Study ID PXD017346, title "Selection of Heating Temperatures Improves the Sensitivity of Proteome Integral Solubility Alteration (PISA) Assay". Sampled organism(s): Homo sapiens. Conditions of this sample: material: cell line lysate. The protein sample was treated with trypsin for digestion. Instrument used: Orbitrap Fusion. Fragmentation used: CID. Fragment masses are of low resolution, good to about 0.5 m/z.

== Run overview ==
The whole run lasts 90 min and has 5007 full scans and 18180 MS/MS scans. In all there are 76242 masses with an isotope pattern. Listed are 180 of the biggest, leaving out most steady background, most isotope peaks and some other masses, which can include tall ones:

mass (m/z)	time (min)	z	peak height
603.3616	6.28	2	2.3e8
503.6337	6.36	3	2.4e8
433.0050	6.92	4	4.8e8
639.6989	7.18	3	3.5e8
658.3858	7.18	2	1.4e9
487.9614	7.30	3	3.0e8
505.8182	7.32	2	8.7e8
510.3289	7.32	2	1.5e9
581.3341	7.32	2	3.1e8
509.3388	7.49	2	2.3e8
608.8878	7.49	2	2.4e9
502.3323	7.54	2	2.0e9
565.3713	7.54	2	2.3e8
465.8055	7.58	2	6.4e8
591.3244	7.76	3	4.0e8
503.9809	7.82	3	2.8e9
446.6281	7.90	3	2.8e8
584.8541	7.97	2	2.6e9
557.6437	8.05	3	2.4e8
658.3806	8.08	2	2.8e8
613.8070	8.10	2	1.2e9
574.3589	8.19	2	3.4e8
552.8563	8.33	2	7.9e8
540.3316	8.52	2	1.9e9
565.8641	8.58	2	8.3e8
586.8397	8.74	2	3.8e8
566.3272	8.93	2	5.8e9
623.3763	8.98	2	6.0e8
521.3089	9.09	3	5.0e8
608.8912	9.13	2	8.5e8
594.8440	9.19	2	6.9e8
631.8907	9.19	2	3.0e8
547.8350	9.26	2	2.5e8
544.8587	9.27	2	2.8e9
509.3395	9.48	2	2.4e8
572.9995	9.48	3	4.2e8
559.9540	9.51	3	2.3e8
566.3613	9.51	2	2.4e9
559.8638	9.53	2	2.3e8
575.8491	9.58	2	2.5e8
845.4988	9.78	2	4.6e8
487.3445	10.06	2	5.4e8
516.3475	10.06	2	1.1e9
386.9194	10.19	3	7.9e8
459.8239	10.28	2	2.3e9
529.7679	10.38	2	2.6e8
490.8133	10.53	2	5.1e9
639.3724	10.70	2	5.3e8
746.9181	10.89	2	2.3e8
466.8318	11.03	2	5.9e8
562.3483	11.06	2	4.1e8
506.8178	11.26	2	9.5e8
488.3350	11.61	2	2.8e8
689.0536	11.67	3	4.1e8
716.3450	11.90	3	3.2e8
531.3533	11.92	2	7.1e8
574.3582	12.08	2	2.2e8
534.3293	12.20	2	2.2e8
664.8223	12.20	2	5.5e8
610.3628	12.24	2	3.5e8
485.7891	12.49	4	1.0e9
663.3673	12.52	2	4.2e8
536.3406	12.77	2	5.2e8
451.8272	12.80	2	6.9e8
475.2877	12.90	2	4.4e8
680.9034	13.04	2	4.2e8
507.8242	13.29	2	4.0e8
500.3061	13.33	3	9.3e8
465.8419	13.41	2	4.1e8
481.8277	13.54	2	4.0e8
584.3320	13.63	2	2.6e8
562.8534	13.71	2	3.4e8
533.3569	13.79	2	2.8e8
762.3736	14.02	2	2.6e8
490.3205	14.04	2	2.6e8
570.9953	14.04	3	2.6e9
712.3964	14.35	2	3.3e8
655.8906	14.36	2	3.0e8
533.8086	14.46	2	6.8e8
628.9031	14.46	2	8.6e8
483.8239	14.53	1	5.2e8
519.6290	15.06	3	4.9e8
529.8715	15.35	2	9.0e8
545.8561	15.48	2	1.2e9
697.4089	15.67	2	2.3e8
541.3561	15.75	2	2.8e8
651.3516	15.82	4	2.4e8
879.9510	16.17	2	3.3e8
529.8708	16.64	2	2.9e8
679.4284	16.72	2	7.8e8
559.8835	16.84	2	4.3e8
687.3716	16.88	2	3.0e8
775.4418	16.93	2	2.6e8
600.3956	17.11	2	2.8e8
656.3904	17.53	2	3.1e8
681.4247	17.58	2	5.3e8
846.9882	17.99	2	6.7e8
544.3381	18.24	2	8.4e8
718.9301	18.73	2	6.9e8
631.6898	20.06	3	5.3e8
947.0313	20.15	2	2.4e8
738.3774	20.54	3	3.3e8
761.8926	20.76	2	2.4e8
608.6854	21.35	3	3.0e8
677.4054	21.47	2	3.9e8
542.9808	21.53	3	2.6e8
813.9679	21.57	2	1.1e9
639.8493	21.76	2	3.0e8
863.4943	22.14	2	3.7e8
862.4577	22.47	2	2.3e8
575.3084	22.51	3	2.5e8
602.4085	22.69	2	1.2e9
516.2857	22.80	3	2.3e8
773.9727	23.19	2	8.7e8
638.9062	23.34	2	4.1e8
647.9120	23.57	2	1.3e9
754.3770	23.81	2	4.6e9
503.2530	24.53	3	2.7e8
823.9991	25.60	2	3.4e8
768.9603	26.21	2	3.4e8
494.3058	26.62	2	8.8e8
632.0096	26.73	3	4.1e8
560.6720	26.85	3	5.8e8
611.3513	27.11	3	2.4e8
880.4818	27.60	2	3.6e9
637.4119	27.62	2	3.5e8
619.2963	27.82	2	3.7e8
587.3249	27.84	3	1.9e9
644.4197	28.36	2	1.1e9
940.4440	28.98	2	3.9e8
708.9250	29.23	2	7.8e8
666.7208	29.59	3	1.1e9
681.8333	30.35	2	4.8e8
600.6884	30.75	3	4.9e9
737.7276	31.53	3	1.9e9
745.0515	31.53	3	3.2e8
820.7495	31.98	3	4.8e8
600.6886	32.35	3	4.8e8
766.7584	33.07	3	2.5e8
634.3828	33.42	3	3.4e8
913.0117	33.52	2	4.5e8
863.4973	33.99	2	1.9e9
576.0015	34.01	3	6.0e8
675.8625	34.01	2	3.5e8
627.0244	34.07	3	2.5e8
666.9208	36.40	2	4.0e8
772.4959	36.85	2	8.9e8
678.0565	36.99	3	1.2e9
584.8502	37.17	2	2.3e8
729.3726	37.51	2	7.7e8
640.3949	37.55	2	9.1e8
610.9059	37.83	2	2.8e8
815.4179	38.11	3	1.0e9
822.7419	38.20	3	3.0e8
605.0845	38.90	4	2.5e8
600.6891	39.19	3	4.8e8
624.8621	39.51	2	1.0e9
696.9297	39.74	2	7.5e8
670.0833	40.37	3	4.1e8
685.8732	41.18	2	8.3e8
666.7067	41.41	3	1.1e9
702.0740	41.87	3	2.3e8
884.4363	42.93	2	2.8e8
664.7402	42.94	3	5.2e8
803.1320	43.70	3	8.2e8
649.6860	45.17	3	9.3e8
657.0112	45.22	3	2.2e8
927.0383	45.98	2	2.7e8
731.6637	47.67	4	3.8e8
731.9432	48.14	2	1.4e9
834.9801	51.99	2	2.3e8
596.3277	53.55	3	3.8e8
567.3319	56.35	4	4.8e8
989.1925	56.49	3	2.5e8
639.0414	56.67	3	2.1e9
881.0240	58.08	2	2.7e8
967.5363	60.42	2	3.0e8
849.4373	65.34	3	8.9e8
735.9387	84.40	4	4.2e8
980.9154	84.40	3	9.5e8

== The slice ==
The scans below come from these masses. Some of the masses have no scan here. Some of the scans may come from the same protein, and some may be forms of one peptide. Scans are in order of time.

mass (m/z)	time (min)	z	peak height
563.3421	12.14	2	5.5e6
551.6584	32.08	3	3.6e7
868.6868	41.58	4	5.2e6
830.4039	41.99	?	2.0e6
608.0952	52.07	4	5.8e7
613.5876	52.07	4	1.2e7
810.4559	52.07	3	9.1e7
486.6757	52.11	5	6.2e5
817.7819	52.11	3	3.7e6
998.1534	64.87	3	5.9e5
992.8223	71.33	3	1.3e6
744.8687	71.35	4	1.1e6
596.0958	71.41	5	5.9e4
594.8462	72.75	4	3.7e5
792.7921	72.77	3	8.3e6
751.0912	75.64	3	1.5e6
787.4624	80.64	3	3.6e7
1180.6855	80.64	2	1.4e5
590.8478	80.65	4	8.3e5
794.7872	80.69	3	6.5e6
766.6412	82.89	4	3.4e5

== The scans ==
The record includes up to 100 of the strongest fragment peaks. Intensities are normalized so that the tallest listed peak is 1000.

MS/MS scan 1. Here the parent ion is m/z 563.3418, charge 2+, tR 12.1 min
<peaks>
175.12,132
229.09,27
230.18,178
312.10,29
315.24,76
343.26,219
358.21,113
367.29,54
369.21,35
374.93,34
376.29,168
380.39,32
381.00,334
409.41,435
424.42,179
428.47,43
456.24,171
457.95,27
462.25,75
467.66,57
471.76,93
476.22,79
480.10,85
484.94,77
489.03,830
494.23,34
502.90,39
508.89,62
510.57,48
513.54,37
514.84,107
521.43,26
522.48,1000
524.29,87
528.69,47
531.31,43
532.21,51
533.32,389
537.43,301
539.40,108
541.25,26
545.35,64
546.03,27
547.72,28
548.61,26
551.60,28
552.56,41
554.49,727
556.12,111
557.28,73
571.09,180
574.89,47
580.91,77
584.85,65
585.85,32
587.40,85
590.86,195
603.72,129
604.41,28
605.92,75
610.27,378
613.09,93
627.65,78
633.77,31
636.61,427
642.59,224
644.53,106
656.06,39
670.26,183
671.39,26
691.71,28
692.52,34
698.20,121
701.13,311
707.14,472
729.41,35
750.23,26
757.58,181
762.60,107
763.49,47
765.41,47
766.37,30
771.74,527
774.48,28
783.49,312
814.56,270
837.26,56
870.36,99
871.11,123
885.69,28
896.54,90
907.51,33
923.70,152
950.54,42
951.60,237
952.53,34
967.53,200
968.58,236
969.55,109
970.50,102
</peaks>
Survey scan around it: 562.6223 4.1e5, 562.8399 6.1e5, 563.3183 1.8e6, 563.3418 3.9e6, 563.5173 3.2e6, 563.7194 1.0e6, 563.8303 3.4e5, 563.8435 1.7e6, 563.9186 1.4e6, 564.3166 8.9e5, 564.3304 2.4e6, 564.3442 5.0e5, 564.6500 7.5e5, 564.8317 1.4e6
Marked peaks: p-H2O²⁺ 554.49, y7 783.49, b6 814.56, b7 951.60, b1 343.26, y6 670.26, b5 757.58, b2 456.24, y1 175.12, y5 539.40, b4 644.53, b3 587.40, a1 315.24, y7-H2O 765.41, a2 428.47, y3 369.21, b7 M+1 952.53, y6 M+1 671.39
Candidate: (tmt)-LIMGIGHR
ID confidence: 0.99
From: ATP-citrate synthase (ACLY, P53396)

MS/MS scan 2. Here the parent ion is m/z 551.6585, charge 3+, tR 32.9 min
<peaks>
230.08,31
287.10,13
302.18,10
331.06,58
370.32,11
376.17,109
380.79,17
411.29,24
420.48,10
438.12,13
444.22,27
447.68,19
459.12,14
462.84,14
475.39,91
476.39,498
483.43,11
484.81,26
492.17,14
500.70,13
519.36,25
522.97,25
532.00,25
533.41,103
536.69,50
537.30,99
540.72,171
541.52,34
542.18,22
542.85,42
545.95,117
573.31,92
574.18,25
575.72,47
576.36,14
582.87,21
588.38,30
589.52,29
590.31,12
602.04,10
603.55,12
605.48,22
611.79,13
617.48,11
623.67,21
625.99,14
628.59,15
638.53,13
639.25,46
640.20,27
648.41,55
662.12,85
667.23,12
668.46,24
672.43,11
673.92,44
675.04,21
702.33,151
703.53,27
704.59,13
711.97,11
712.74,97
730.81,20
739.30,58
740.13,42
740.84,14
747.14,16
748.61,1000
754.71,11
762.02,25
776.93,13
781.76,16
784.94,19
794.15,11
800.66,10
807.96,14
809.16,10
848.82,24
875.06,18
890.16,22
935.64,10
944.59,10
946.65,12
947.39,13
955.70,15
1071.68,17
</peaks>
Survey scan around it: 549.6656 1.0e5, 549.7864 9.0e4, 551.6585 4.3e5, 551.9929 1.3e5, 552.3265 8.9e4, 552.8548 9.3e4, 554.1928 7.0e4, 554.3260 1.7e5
Marked peaks: none made
Candidate: none found

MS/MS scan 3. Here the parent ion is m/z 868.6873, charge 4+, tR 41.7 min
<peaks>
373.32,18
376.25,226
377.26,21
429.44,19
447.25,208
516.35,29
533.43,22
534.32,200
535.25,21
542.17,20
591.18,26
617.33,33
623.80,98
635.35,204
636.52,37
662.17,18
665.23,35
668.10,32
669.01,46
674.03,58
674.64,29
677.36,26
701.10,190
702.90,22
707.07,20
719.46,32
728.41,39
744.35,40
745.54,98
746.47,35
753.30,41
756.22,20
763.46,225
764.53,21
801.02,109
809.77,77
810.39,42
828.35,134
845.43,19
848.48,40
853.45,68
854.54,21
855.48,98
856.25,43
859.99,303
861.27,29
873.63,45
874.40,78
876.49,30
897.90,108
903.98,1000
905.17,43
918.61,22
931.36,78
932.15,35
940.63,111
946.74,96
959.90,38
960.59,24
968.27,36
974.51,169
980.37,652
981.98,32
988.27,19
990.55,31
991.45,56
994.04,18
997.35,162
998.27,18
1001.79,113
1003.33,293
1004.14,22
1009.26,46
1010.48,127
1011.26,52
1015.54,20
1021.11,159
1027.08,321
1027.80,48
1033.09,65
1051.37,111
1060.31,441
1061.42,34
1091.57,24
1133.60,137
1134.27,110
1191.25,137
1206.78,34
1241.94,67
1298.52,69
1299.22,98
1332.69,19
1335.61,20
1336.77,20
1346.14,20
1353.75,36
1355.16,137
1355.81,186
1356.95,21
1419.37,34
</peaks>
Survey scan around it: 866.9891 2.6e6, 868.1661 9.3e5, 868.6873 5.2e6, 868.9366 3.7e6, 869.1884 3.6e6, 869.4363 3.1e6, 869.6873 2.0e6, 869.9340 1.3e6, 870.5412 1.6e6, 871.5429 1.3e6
Marked peaks: b17²⁺ 1060.31, y1 376.25, y5 763.46, y2 447.25, y4 635.35, y3 534.32, b18²⁺ 1133.60, b22²⁺ 1355.16, b19²⁺ 1191.25, b16²⁺ 1010.48, b8²⁺ 623.80, b11²⁺ 753.30, b15²⁺ 959.90, y4 M+1 636.52, y10 1353.75, y9 1206.78, y4-H2O 617.33, b5-H2O 719.46, y7 990.55, y6 876.49, y3-H2O 516.35, y10²⁺ 677.36, y8 1091.57, y1 M+1 377.26, y3 M+1 535.25, y5 M+1 764.53
Candidate: (tmt)-GDVVHC(cam)WYTGTLQDGTVFDTNIQTSAK(tmt)
ID confidence: 0.99
From: Peptidyl-prolyl cis-trans isomerase FKBP3 (FKBP3, Q00688)

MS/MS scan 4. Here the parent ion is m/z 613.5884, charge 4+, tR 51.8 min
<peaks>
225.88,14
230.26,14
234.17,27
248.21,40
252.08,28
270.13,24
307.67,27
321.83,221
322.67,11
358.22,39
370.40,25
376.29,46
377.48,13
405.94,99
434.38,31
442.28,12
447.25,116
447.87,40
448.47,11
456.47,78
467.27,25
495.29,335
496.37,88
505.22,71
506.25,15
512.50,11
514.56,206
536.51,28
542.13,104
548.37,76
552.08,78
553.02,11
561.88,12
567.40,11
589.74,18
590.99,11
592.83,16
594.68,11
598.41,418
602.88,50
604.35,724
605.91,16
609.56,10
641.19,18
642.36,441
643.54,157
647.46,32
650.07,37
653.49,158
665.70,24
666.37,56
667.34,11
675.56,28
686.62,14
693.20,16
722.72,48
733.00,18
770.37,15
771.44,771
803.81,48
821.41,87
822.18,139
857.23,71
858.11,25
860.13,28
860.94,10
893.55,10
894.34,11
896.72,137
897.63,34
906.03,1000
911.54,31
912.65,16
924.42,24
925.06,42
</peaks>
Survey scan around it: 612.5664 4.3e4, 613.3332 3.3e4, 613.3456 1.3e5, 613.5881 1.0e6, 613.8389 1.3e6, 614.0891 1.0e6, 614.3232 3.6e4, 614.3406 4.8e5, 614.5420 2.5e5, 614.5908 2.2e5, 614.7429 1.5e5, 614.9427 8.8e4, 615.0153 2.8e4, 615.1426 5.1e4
Marked peaks: y3 604.35, b3 642.36, b2 495.29, b3²⁺ 321.83, b3 M+1 643.54, y14-H2O²⁺ 896.72, b6-H2O²⁺ 447.25, b5²⁺ 405.94, b2 M+1 496.37, y12²⁺ 821.41, y2 505.22, y13²⁺ 857.23, y1 376.29, b2²⁺ 248.21, b6 911.54, b13²⁺ 860.13, a2 467.27, b14²⁺ 924.42, b6 M+1 912.65, y2 M+1 506.25, y1 M+1 377.48
Candidate: (tmt)-QHFPATPLLDYALEVEK(tmt), carrying a sodium ion in place of a proton (+21.982 Da) at an undetermined site
ID confidence: 0.90
From: ATP-citrate synthase (ACLY, P53396)

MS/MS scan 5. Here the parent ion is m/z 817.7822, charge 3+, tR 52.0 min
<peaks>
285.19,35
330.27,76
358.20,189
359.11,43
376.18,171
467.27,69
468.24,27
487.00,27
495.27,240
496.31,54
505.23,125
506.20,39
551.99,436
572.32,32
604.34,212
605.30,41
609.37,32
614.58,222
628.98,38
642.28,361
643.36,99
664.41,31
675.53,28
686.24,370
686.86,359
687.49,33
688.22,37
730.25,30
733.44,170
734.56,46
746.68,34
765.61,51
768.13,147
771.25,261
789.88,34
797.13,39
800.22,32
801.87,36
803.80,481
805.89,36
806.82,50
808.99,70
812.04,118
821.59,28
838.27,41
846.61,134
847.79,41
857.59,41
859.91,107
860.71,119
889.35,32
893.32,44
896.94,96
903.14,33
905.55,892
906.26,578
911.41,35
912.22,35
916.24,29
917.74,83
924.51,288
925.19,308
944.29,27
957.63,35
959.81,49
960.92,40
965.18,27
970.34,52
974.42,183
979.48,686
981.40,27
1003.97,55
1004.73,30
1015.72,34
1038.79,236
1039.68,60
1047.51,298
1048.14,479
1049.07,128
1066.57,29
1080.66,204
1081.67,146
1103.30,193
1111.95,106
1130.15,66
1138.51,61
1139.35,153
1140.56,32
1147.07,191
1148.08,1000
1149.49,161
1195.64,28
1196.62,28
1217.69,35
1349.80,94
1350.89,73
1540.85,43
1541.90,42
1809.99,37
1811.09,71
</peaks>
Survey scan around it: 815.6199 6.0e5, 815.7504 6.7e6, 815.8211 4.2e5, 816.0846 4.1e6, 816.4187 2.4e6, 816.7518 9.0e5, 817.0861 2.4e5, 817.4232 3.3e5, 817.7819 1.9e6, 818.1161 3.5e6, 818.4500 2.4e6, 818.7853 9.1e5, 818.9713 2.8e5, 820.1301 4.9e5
Same neutral mass as scan 4, in a different charge state and at about the same time. Recurring here: scan 4's b3, b6, b13²⁺, b14²⁺, y1, y2, y3 and y12²⁺.
Marked peaks: y14²⁺ 905.55, y15²⁺ 979.48, b12²⁺ 803.80, b10²⁺ 686.24, b3 642.28, y16²⁺ 1047.51, b14²⁺ 924.51, y11²⁺ 771.25, b2 495.27, b16²⁺ or y16-H2O²⁺ 1038.79, y3 604.34, y7 1080.66, b1 358.20, b15²⁺ 974.42, y1 376.18, y4 733.44, b11²⁺ 768.13, y7 M+1 1081.67, y5 846.61, y2 505.23, p-H2O³⁺ 812.04, b13²⁺ 859.91, b3 M+1 643.36, y14-NH3²⁺ or y14-H2O²⁺ 896.94, a1 330.27, a2 467.27, b2 M+1 496.31, y4 M+1 734.56, y11 1540.85, b1 M+1 359.11, y11 M+1 1541.90, y3 M+1 605.30, y5 M+1 847.79, y2 M+1 506.20, y14 1809.99, b6 911.41, y12²⁺ 821.59
Candidate: (tmt)-QHFPATPLLDYALEVEK(tmt), carrying a sodium ion in place of a proton (+21.982 Da) at an undetermined site
ID confidence: 0.90
From: ATP-citrate synthase (ACLY, P53396)

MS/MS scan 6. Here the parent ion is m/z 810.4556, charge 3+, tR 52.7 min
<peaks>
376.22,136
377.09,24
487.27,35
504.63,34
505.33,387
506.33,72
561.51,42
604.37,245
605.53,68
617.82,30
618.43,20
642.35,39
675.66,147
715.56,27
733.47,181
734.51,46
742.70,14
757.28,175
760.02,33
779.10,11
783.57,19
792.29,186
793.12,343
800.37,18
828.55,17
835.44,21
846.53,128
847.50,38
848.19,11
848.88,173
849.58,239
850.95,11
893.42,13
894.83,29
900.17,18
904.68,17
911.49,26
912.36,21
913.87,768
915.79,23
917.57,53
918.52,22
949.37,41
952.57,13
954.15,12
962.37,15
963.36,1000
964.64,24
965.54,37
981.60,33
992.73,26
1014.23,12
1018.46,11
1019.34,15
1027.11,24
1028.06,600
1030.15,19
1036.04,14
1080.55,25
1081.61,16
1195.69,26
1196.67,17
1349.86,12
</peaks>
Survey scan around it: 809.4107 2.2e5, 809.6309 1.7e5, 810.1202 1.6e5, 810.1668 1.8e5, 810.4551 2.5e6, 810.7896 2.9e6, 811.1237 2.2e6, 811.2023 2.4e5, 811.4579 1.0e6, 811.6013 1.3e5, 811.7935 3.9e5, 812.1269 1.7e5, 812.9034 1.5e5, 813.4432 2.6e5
Against scan 4, this peptide measures about 21.98 Da lighter. Shared peaks include that scan's b3, b6, y1, y2 and y3. Shifted by that mass, divided by the ion's charge: scan 4's b13²⁺ to 848.88, b14²⁺ to 913.87.
Marked peaks: b15²⁺ 963.36, b14²⁺ 913.87, y2 505.33, y3 604.37, b12²⁺ 792.29, y4 733.47, b11²⁺ 757.28, b13²⁺ 848.88, b10²⁺ 675.66, y1 376.22, y5 846.53, y2 M+1 506.33, y3 M+1 605.53, y6 917.57, y4 M+1 734.51, b8²⁺ 561.51, b3 642.35, y5 M+1 847.50, y2-H2O 487.27, y11²⁺ 760.02, b9²⁺ 617.82, y8 1195.69, b6 911.49, y7 1080.55, y1 M+1 377.09, y6 M+1 918.52, y8 M+1 1196.67, y7 M+1 1081.61
Candidate: (tmt)-QHFPATPLLDYALEVEK(tmt)
ID confidence: 0.99
From: ATP-citrate synthase (ACLY, P53396)

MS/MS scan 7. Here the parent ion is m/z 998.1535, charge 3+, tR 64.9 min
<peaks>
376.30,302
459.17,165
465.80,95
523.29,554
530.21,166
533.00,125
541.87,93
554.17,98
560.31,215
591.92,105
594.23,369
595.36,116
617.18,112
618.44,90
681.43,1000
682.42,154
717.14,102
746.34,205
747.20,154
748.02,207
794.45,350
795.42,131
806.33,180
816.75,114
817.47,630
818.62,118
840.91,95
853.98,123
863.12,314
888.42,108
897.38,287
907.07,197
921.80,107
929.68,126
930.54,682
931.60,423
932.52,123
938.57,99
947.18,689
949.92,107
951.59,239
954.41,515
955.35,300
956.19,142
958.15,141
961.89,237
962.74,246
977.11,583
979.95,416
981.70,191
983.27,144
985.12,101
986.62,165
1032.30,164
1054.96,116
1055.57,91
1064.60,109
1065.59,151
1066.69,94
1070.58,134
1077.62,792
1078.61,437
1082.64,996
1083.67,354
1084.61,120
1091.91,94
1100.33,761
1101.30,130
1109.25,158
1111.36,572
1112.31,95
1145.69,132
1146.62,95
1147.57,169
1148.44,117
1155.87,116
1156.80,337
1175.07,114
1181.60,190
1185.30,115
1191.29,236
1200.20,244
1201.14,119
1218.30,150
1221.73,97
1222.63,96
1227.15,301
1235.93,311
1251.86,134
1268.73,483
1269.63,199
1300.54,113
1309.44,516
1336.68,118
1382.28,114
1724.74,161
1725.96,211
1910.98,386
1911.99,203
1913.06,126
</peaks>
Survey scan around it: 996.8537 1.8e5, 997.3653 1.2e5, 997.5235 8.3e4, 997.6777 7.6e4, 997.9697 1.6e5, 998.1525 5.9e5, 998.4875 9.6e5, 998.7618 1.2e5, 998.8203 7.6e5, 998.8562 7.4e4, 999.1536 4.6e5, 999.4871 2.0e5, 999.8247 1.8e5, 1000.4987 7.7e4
Marked peaks: y4 681.43, y7 1082.64, b7 1077.62, b17²⁺ 1100.33, b15-H2O²⁺ 947.18, b6 930.54, b5 817.47, y2 523.29, b21²⁺ 1309.44, y6 954.41, y9 1268.73, b7 M+1 1078.61, b6 M+1 931.60, b15 1910.98, y3 594.23, y7 M+1 1083.67, y5 794.45, b18²⁺ 1156.80, b13²⁺ 863.12, b20²⁺ 1235.93, y1 376.30, y6 M+1 955.35, b19²⁺ 1200.20, b19-H2O²⁺ 1191.29, b3 560.31, b4 746.34, b15 M+1 1911.99, y9 M+1 1269.63, y8 1181.60, b12²⁺ 806.33, b18-H2O²⁺ 1147.57, y16²⁺ 1032.30, b13 1724.74, y4 M+1 682.42, y7-NH3 1065.59, y5 M+1 795.42, b13-H2O²⁺ 853.98, b5 M+1 818.62, b10 1336.68, y3 M+1 595.36, y7-H2O 1064.60, b9 1221.73, y7-NH3 M+1 1066.69, y7²⁺ 541.87
Candidate: (tmt)-C(cam)GIWALFGSDDC(cam)LSVQC(cam)LSAM(ox)K(tmt)
ID confidence: 0.99
From: Asparagine synthetase [glutamine-hydrolyzing] (ASNS, P08243)

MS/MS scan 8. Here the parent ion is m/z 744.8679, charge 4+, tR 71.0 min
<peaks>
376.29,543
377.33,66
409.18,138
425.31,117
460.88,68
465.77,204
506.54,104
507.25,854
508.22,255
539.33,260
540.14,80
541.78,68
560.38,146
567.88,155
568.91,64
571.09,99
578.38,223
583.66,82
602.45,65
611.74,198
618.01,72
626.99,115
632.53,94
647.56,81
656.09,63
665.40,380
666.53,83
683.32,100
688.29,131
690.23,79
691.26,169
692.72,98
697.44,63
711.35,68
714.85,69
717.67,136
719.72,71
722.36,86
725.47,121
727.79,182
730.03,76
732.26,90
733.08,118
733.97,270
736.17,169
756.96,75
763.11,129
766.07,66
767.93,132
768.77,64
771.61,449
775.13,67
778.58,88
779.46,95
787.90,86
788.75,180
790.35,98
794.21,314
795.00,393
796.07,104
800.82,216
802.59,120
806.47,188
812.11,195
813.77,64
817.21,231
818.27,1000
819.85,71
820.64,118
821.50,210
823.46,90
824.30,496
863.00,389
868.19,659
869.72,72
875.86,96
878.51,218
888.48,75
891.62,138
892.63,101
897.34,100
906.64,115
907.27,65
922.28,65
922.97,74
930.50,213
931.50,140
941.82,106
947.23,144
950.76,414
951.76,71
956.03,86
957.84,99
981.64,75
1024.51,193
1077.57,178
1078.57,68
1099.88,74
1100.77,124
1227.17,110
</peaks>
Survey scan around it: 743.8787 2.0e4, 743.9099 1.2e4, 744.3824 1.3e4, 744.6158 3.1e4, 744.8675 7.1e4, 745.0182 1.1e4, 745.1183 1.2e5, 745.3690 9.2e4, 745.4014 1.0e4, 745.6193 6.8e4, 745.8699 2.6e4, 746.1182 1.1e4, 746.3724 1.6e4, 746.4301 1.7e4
Against scan 7, the neutral mass is about 16.00 Da lighter. Shared peaks include scan 7's b6, b7, b12²⁺, b13²⁺ and y1. Moved by the same mass: that scan's y2 to 507.25, y3 to 578.38, y4 to 665.40, y5 to 778.58.
Marked peaks: y2 507.25, y1 376.29, y15²⁺ 950.76, b13²⁺ 863.00, y4 665.40, y2 M+1 508.22, y3 578.38, y13²⁺ 878.51, b6 930.50, b12²⁺ 806.47, b7 1077.57, b3 or y3-H2O 560.38, b6 M+1 931.50, y9²⁺ 626.99, b14²⁺ 906.64, y5 778.58, b15²⁺ 956.03, y4 M+1 666.53, b7 M+1 1078.57, y1 M+1 377.33
Candidate: (tmt)-C(cam)GIWALFGSDDC(cam)LSVQC(cam)LSAMK(tmt)
ID confidence: 0.99
From: Asparagine synthetase [glutamine-hydrolyzing] (ASNS, P08243)

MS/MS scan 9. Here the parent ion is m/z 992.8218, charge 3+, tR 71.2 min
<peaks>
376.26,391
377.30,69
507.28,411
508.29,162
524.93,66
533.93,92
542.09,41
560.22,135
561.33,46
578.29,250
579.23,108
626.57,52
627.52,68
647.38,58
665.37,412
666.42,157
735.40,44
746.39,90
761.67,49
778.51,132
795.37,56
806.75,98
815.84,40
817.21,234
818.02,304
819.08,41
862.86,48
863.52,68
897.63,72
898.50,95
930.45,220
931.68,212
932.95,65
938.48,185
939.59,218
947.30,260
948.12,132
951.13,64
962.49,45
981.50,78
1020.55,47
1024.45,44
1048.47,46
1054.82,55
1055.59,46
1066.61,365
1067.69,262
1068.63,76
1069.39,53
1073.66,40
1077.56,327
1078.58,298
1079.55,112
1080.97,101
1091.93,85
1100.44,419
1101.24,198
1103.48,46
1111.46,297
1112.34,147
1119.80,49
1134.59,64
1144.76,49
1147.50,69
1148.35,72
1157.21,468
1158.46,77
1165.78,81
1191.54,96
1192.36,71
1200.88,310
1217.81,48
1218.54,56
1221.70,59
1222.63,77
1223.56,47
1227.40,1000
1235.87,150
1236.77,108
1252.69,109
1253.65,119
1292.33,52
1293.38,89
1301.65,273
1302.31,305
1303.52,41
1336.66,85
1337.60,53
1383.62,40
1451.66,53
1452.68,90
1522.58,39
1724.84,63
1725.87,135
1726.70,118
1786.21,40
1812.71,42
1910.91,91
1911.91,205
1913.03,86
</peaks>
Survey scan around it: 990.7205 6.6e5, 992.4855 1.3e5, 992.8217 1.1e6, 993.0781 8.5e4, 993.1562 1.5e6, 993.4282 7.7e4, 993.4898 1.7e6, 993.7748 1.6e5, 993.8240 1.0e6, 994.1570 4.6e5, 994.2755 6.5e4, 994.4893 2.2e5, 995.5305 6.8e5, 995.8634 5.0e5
The same neutral mass as scan 8, in a different charge state and at about the same time. Recurring here: that scan's b7, b12²⁺, b13²⁺, y1, y2, y3, y4 and y5.
Marked peaks: b17²⁺ 1100.44, y4 665.37, y2 507.28, y1 376.26, y7 1066.61, b7 1077.56, y7 M+1 1067.69, y3 578.29, b6 930.45, y6 938.48, y2 M+1 508.29, y4 M+1 666.42, b20²⁺ 1235.87, b3 560.22, y5 778.51, y9 1252.69, y3 M+1 579.23, y17²⁺ 1080.97, b12²⁺ 806.75, b19-H2O²⁺ or b19-NH3²⁺ 1191.54, y7²⁺ 533.93, b15 1910.91, b4 746.39, b10 1336.66, y8 1165.78, y1 M+1 377.30, b8 1134.59, b13 1724.84, b9 1221.70, y4-H2O 647.38, b10 M+1 1337.60, b11 1451.66, b13²⁺ 862.86, y7-H2O 1048.47, y16²⁺ 1024.45
Candidate: (tmt)-C(cam)GIWALFGSDDC(cam)LSVQC(cam)LSAMK(tmt)
ID confidence: 0.99
From: Asparagine synthetase [glutamine-hydrolyzing] (ASNS, P08243)

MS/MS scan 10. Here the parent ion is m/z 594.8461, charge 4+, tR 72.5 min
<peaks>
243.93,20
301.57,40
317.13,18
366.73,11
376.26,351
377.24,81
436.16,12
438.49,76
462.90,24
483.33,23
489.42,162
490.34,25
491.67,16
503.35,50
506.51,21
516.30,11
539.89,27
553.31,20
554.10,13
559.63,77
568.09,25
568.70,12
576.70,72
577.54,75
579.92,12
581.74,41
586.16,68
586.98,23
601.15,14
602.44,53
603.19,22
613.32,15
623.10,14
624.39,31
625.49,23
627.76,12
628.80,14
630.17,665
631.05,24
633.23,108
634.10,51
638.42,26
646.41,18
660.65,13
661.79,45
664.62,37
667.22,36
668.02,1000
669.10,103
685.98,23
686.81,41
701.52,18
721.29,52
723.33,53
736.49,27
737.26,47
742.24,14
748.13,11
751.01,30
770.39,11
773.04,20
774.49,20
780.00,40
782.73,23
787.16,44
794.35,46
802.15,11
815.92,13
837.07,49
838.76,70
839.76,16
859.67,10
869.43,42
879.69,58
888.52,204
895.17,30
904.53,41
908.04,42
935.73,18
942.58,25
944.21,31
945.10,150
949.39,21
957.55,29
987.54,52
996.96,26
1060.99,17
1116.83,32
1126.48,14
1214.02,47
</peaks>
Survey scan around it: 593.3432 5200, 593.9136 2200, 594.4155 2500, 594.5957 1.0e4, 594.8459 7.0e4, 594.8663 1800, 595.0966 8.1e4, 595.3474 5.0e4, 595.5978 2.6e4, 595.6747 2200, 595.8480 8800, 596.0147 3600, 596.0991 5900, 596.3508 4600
Marked peaks: y1 376.26, y2 489.42, b9²⁺ or b4 633.23, y3 602.44, b7-H2O 987.54, y11²⁺ 751.01, y2 M+1 490.34
Candidate: (tmt)-FGAQNEEM(ox)LPSILVLLK(tmt)
ID confidence: 0.90
From: Coatomer subunit gamma-1 (COPG1, Q9Y678)

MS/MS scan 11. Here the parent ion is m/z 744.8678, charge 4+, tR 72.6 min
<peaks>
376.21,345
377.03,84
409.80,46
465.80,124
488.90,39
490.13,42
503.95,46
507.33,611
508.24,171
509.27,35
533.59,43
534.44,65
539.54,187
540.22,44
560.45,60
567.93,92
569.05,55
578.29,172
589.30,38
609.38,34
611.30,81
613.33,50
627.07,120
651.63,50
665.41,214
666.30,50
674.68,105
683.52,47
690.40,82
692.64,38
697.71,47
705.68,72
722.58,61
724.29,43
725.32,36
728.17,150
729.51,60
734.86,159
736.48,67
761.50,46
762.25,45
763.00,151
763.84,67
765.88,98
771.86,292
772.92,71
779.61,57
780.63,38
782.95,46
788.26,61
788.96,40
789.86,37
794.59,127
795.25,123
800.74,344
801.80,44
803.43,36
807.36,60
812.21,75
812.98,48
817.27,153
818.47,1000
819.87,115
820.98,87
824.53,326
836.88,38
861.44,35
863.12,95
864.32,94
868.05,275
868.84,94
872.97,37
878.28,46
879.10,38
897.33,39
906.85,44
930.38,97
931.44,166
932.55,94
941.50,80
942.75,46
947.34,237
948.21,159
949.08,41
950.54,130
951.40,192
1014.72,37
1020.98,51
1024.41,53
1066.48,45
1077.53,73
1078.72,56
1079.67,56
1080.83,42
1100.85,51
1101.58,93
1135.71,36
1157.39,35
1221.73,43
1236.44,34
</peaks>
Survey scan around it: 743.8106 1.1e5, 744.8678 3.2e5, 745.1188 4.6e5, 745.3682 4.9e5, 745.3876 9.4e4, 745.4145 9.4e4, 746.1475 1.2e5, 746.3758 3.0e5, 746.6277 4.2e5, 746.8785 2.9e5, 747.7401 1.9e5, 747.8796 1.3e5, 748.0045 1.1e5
The same precursor as scan 8, but 2 min later. Shared peaks include scan 8's b7, b13²⁺, y1, y2, y3, y4, y9²⁺ and y15²⁺.
Marked peaks: y2 507.33, y1 376.21, y4 665.41, y3 578.29, y2 M+1 508.24, b5 817.27, y15²⁺ 950.54, y9²⁺ 627.07, b6 930.38, b13²⁺ 863.12, y1 M+1 377.03, y15-H2O²⁺ 941.50, b7 1077.53, b7 M+1 1078.72, y4 M+1 666.30, y7 1066.48
Candidate: (tmt)-C(cam)GIWALFGSDDC(cam)LSVQC(cam)LSAMK(tmt)
ID confidence: 0.99
From: Asparagine synthetase [glutamine-hydrolyzing] (ASNS, P08243)

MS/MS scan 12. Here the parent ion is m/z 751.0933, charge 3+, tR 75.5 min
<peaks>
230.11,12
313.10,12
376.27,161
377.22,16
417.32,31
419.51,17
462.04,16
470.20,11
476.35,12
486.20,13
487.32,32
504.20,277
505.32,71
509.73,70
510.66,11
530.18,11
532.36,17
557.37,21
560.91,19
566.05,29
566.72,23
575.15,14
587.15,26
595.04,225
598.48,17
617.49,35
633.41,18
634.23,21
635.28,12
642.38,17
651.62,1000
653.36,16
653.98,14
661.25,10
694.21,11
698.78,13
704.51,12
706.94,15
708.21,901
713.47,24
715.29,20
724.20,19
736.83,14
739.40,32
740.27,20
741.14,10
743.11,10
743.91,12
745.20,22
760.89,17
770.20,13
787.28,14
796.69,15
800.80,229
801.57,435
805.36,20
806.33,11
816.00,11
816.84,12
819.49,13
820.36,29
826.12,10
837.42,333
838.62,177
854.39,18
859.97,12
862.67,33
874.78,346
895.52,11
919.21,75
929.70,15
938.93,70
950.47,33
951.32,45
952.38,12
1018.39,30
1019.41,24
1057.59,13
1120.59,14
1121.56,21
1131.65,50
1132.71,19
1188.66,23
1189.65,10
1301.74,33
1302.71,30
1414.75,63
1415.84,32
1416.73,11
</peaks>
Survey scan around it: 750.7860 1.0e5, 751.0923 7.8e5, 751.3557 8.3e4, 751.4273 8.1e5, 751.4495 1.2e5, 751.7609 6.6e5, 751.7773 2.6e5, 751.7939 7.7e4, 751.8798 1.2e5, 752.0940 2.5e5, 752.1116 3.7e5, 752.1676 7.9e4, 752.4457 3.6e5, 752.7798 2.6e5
Marked peaks: b11²⁺ or y3 651.62, b12²⁺ 708.21, b14²⁺ 874.78, y4 837.42, y2 504.20, b13²⁺ or y13-NH3²⁺ 800.80, b10²⁺ 595.04, y4 M+1 838.62, y1 376.27, y2 M+1 505.32, b8²⁺ 509.73, b12 1414.75, b9 1131.65, y8²⁺ 617.49, y5 950.47, b11 1301.74, y2-NH3 487.32, b12 M+1 1415.84, b11 M+1 1302.71, b8 1018.39, y4-NH3 820.36, b8 M+1 1019.41, b10 1188.66, p-H2O³⁺ 745.20, b9-H2O²⁺ 557.37, b5 805.36, b9 M+1 1132.71, y1 M+1 377.22, b5 M+1 806.33, b10 M+1 1189.65
Candidate: (tmt)-EEM(ox)GIGGVLGLLWFQK(tmt)
ID confidence: 0.99
From: ATP-citrate synthase (ACLY, P53396)

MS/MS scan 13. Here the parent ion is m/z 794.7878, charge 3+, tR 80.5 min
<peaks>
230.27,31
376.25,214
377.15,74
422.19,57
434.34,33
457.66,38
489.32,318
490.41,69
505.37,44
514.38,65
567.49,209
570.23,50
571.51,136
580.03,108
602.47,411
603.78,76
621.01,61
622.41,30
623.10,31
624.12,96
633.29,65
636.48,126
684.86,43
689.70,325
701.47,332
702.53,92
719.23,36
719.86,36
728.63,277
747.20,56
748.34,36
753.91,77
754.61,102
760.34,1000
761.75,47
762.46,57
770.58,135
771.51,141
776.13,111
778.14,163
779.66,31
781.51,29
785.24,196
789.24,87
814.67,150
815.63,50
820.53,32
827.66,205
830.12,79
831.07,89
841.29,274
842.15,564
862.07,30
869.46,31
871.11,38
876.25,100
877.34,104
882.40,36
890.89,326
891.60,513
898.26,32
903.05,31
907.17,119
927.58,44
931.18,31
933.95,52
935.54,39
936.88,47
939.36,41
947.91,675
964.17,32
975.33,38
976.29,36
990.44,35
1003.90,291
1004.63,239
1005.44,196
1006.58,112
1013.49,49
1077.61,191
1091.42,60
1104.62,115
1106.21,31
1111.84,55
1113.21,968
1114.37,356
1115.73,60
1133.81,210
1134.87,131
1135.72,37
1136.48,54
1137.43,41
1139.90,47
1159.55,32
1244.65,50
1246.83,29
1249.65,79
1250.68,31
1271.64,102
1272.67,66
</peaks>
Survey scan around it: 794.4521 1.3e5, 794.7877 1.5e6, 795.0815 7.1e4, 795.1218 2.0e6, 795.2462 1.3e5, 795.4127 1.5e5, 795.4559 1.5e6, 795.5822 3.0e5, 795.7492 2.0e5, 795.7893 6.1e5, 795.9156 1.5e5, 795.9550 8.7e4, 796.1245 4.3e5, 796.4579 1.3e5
Marked peaks: none made
Candidate: no reliable match

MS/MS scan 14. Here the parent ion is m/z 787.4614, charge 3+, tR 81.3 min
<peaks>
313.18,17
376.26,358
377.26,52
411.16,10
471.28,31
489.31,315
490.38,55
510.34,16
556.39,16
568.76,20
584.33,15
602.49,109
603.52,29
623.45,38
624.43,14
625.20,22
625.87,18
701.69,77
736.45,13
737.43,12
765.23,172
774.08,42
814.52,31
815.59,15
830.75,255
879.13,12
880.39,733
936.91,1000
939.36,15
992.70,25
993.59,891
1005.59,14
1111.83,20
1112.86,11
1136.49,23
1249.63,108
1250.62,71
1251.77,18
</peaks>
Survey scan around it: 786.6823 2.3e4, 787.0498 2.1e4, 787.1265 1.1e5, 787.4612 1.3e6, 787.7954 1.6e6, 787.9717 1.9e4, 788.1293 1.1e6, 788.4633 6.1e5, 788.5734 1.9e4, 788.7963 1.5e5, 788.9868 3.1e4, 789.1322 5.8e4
Against scan 10, this peptide measures about 15.99 Da lighter. Recurring here: scan 10's y1, y2 and y3.
Marked peaks: b15²⁺ 936.91, b14²⁺ 880.39, y1 376.26, y2 489.31, b13²⁺ 830.75, b12-H2O²⁺ 765.23, y3 602.49, b9 1249.63, y4 701.69, b9 M+1 1250.62, y2 M+1 490.38, b1 377.26, b12²⁺ 774.08, y2-H2O 471.28, y5 814.52, y3 M+1 603.52, y16²⁺ 992.70, b8 1136.49, b9²⁺ 625.20, y8 1111.83, b8²⁺ 568.76, y5 M+1 815.59, y8 M+1 1112.86
Candidate: (tmt)-FGAQNEEMLPSILVLLK(tmt)
ID confidence: 0.99
From: Coatomer subunit gamma-1 (COPG1, Q9Y678)

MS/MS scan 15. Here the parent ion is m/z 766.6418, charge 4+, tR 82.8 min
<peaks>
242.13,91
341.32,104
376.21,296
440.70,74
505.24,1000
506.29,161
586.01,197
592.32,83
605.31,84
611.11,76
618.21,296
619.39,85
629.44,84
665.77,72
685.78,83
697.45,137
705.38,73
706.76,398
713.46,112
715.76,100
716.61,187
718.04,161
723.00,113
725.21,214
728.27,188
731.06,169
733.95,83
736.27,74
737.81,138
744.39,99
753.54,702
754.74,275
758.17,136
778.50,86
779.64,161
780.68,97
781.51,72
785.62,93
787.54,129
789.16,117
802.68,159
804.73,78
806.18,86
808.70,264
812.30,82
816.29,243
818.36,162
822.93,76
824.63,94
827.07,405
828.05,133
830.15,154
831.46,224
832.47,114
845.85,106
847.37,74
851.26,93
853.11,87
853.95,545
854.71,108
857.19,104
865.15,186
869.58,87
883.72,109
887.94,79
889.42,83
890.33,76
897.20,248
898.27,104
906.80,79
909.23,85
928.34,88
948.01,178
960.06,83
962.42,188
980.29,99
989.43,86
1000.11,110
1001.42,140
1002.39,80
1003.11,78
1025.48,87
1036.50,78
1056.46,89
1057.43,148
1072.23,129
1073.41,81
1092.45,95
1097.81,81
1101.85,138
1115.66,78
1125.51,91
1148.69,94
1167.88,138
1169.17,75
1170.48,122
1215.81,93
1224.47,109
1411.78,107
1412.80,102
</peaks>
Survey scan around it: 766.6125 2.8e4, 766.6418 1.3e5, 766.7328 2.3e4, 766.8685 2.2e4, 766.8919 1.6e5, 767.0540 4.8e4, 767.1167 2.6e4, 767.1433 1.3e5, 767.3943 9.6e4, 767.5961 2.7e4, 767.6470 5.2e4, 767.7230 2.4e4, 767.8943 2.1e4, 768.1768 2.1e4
Marked peaks: y2 505.24, y11²⁺ 753.54, y12²⁺ 827.07, b13²⁺ 706.76, y3 618.21, y1 376.21, b7 728.27, b16²⁺ 865.15, y2 M+1 506.29, b10 1057.43, b11 1170.48, y13²⁺ 883.72, b13 1411.78, b13 M+1 1412.80, b9 928.34, y3 M+1 619.39, y8²⁺ 611.11
Candidate: (ac)-SASAQQLAEELQIFGLDC(cam)EEALIEK(tmt)
ID confidence: 0.99
From: DNA polymerase alpha subunit B (POLA2, Q14181)

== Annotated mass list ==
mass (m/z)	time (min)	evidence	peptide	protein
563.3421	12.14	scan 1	(tmt)-LIMGIGHR	ACLY
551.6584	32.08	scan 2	unknown	-
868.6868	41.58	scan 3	(tmt)-GDVVHC(cam)WYTGTLQDGTVFDTNIQTSAK(tmt)	FKBP3
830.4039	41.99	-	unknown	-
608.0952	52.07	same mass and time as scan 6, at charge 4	(tmt)-QHFPATPLLDYALEVEK(tmt)	ACLY
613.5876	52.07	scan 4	(tmt)-QHFPATPLLDYALEVEK(tmt) with a sodium ion in place of a proton (+21.982 Da) (unlocalised)	ACLY
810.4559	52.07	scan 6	(tmt)-QHFPATPLLDYALEVEK(tmt)	ACLY
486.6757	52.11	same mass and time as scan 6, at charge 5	(tmt)-QHFPATPLLDYALEVEK(tmt)	ACLY
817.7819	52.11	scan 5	(tmt)-QHFPATPLLDYALEVEK(tmt) with a sodium ion in place of a proton (+21.982 Da); the site is not settled	ACLY
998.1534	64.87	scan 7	(tmt)-C(cam)GIWALFGSDDC(cam)LSVQC(cam)LSAM(ox)K(tmt)	ASNS
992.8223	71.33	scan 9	(tmt)-C(cam)GIWALFGSDDC(cam)LSVQC(cam)LSAMK(tmt)	ASNS
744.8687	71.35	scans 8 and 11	(tmt)-C(cam)GIWALFGSDDC(cam)LSVQC(cam)LSAMK(tmt)	ASNS
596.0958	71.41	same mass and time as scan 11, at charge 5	(tmt)-C(cam)GIWALFGSDDC(cam)LSVQC(cam)LSAMK(tmt)	ASNS
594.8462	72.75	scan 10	(tmt)-FGAQNEEM(ox)LPSILVLLK(tmt)	COPG1
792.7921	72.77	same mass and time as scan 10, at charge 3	(tmt)-FGAQNEEM(ox)LPSILVLLK(tmt)	COPG1
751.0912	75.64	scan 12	(tmt)-EEM(ox)GIGGVLGLLWFQK(tmt)	ACLY
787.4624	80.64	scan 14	(tmt)-FGAQNEEMLPSILVLLK(tmt)	COPG1
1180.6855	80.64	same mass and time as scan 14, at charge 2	(tmt)-FGAQNEEMLPSILVLLK(tmt)	COPG1
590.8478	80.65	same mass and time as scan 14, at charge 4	(tmt)-FGAQNEEMLPSILVLLK(tmt)	COPG1
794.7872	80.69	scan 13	unknown	-
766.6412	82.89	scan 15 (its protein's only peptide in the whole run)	(ac)-SASAQQLAEELQIFGLDC(cam)EEALIEK(tmt)	POLA2 (rests on one peptide)

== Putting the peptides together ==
- Scans 1, 4, 5, 6 and 12: 3 peptides of ATP-citrate synthase (ACLY, P53396). These scans cover residues 865-880, 969-976 and 996-1012 of its 1101 residues.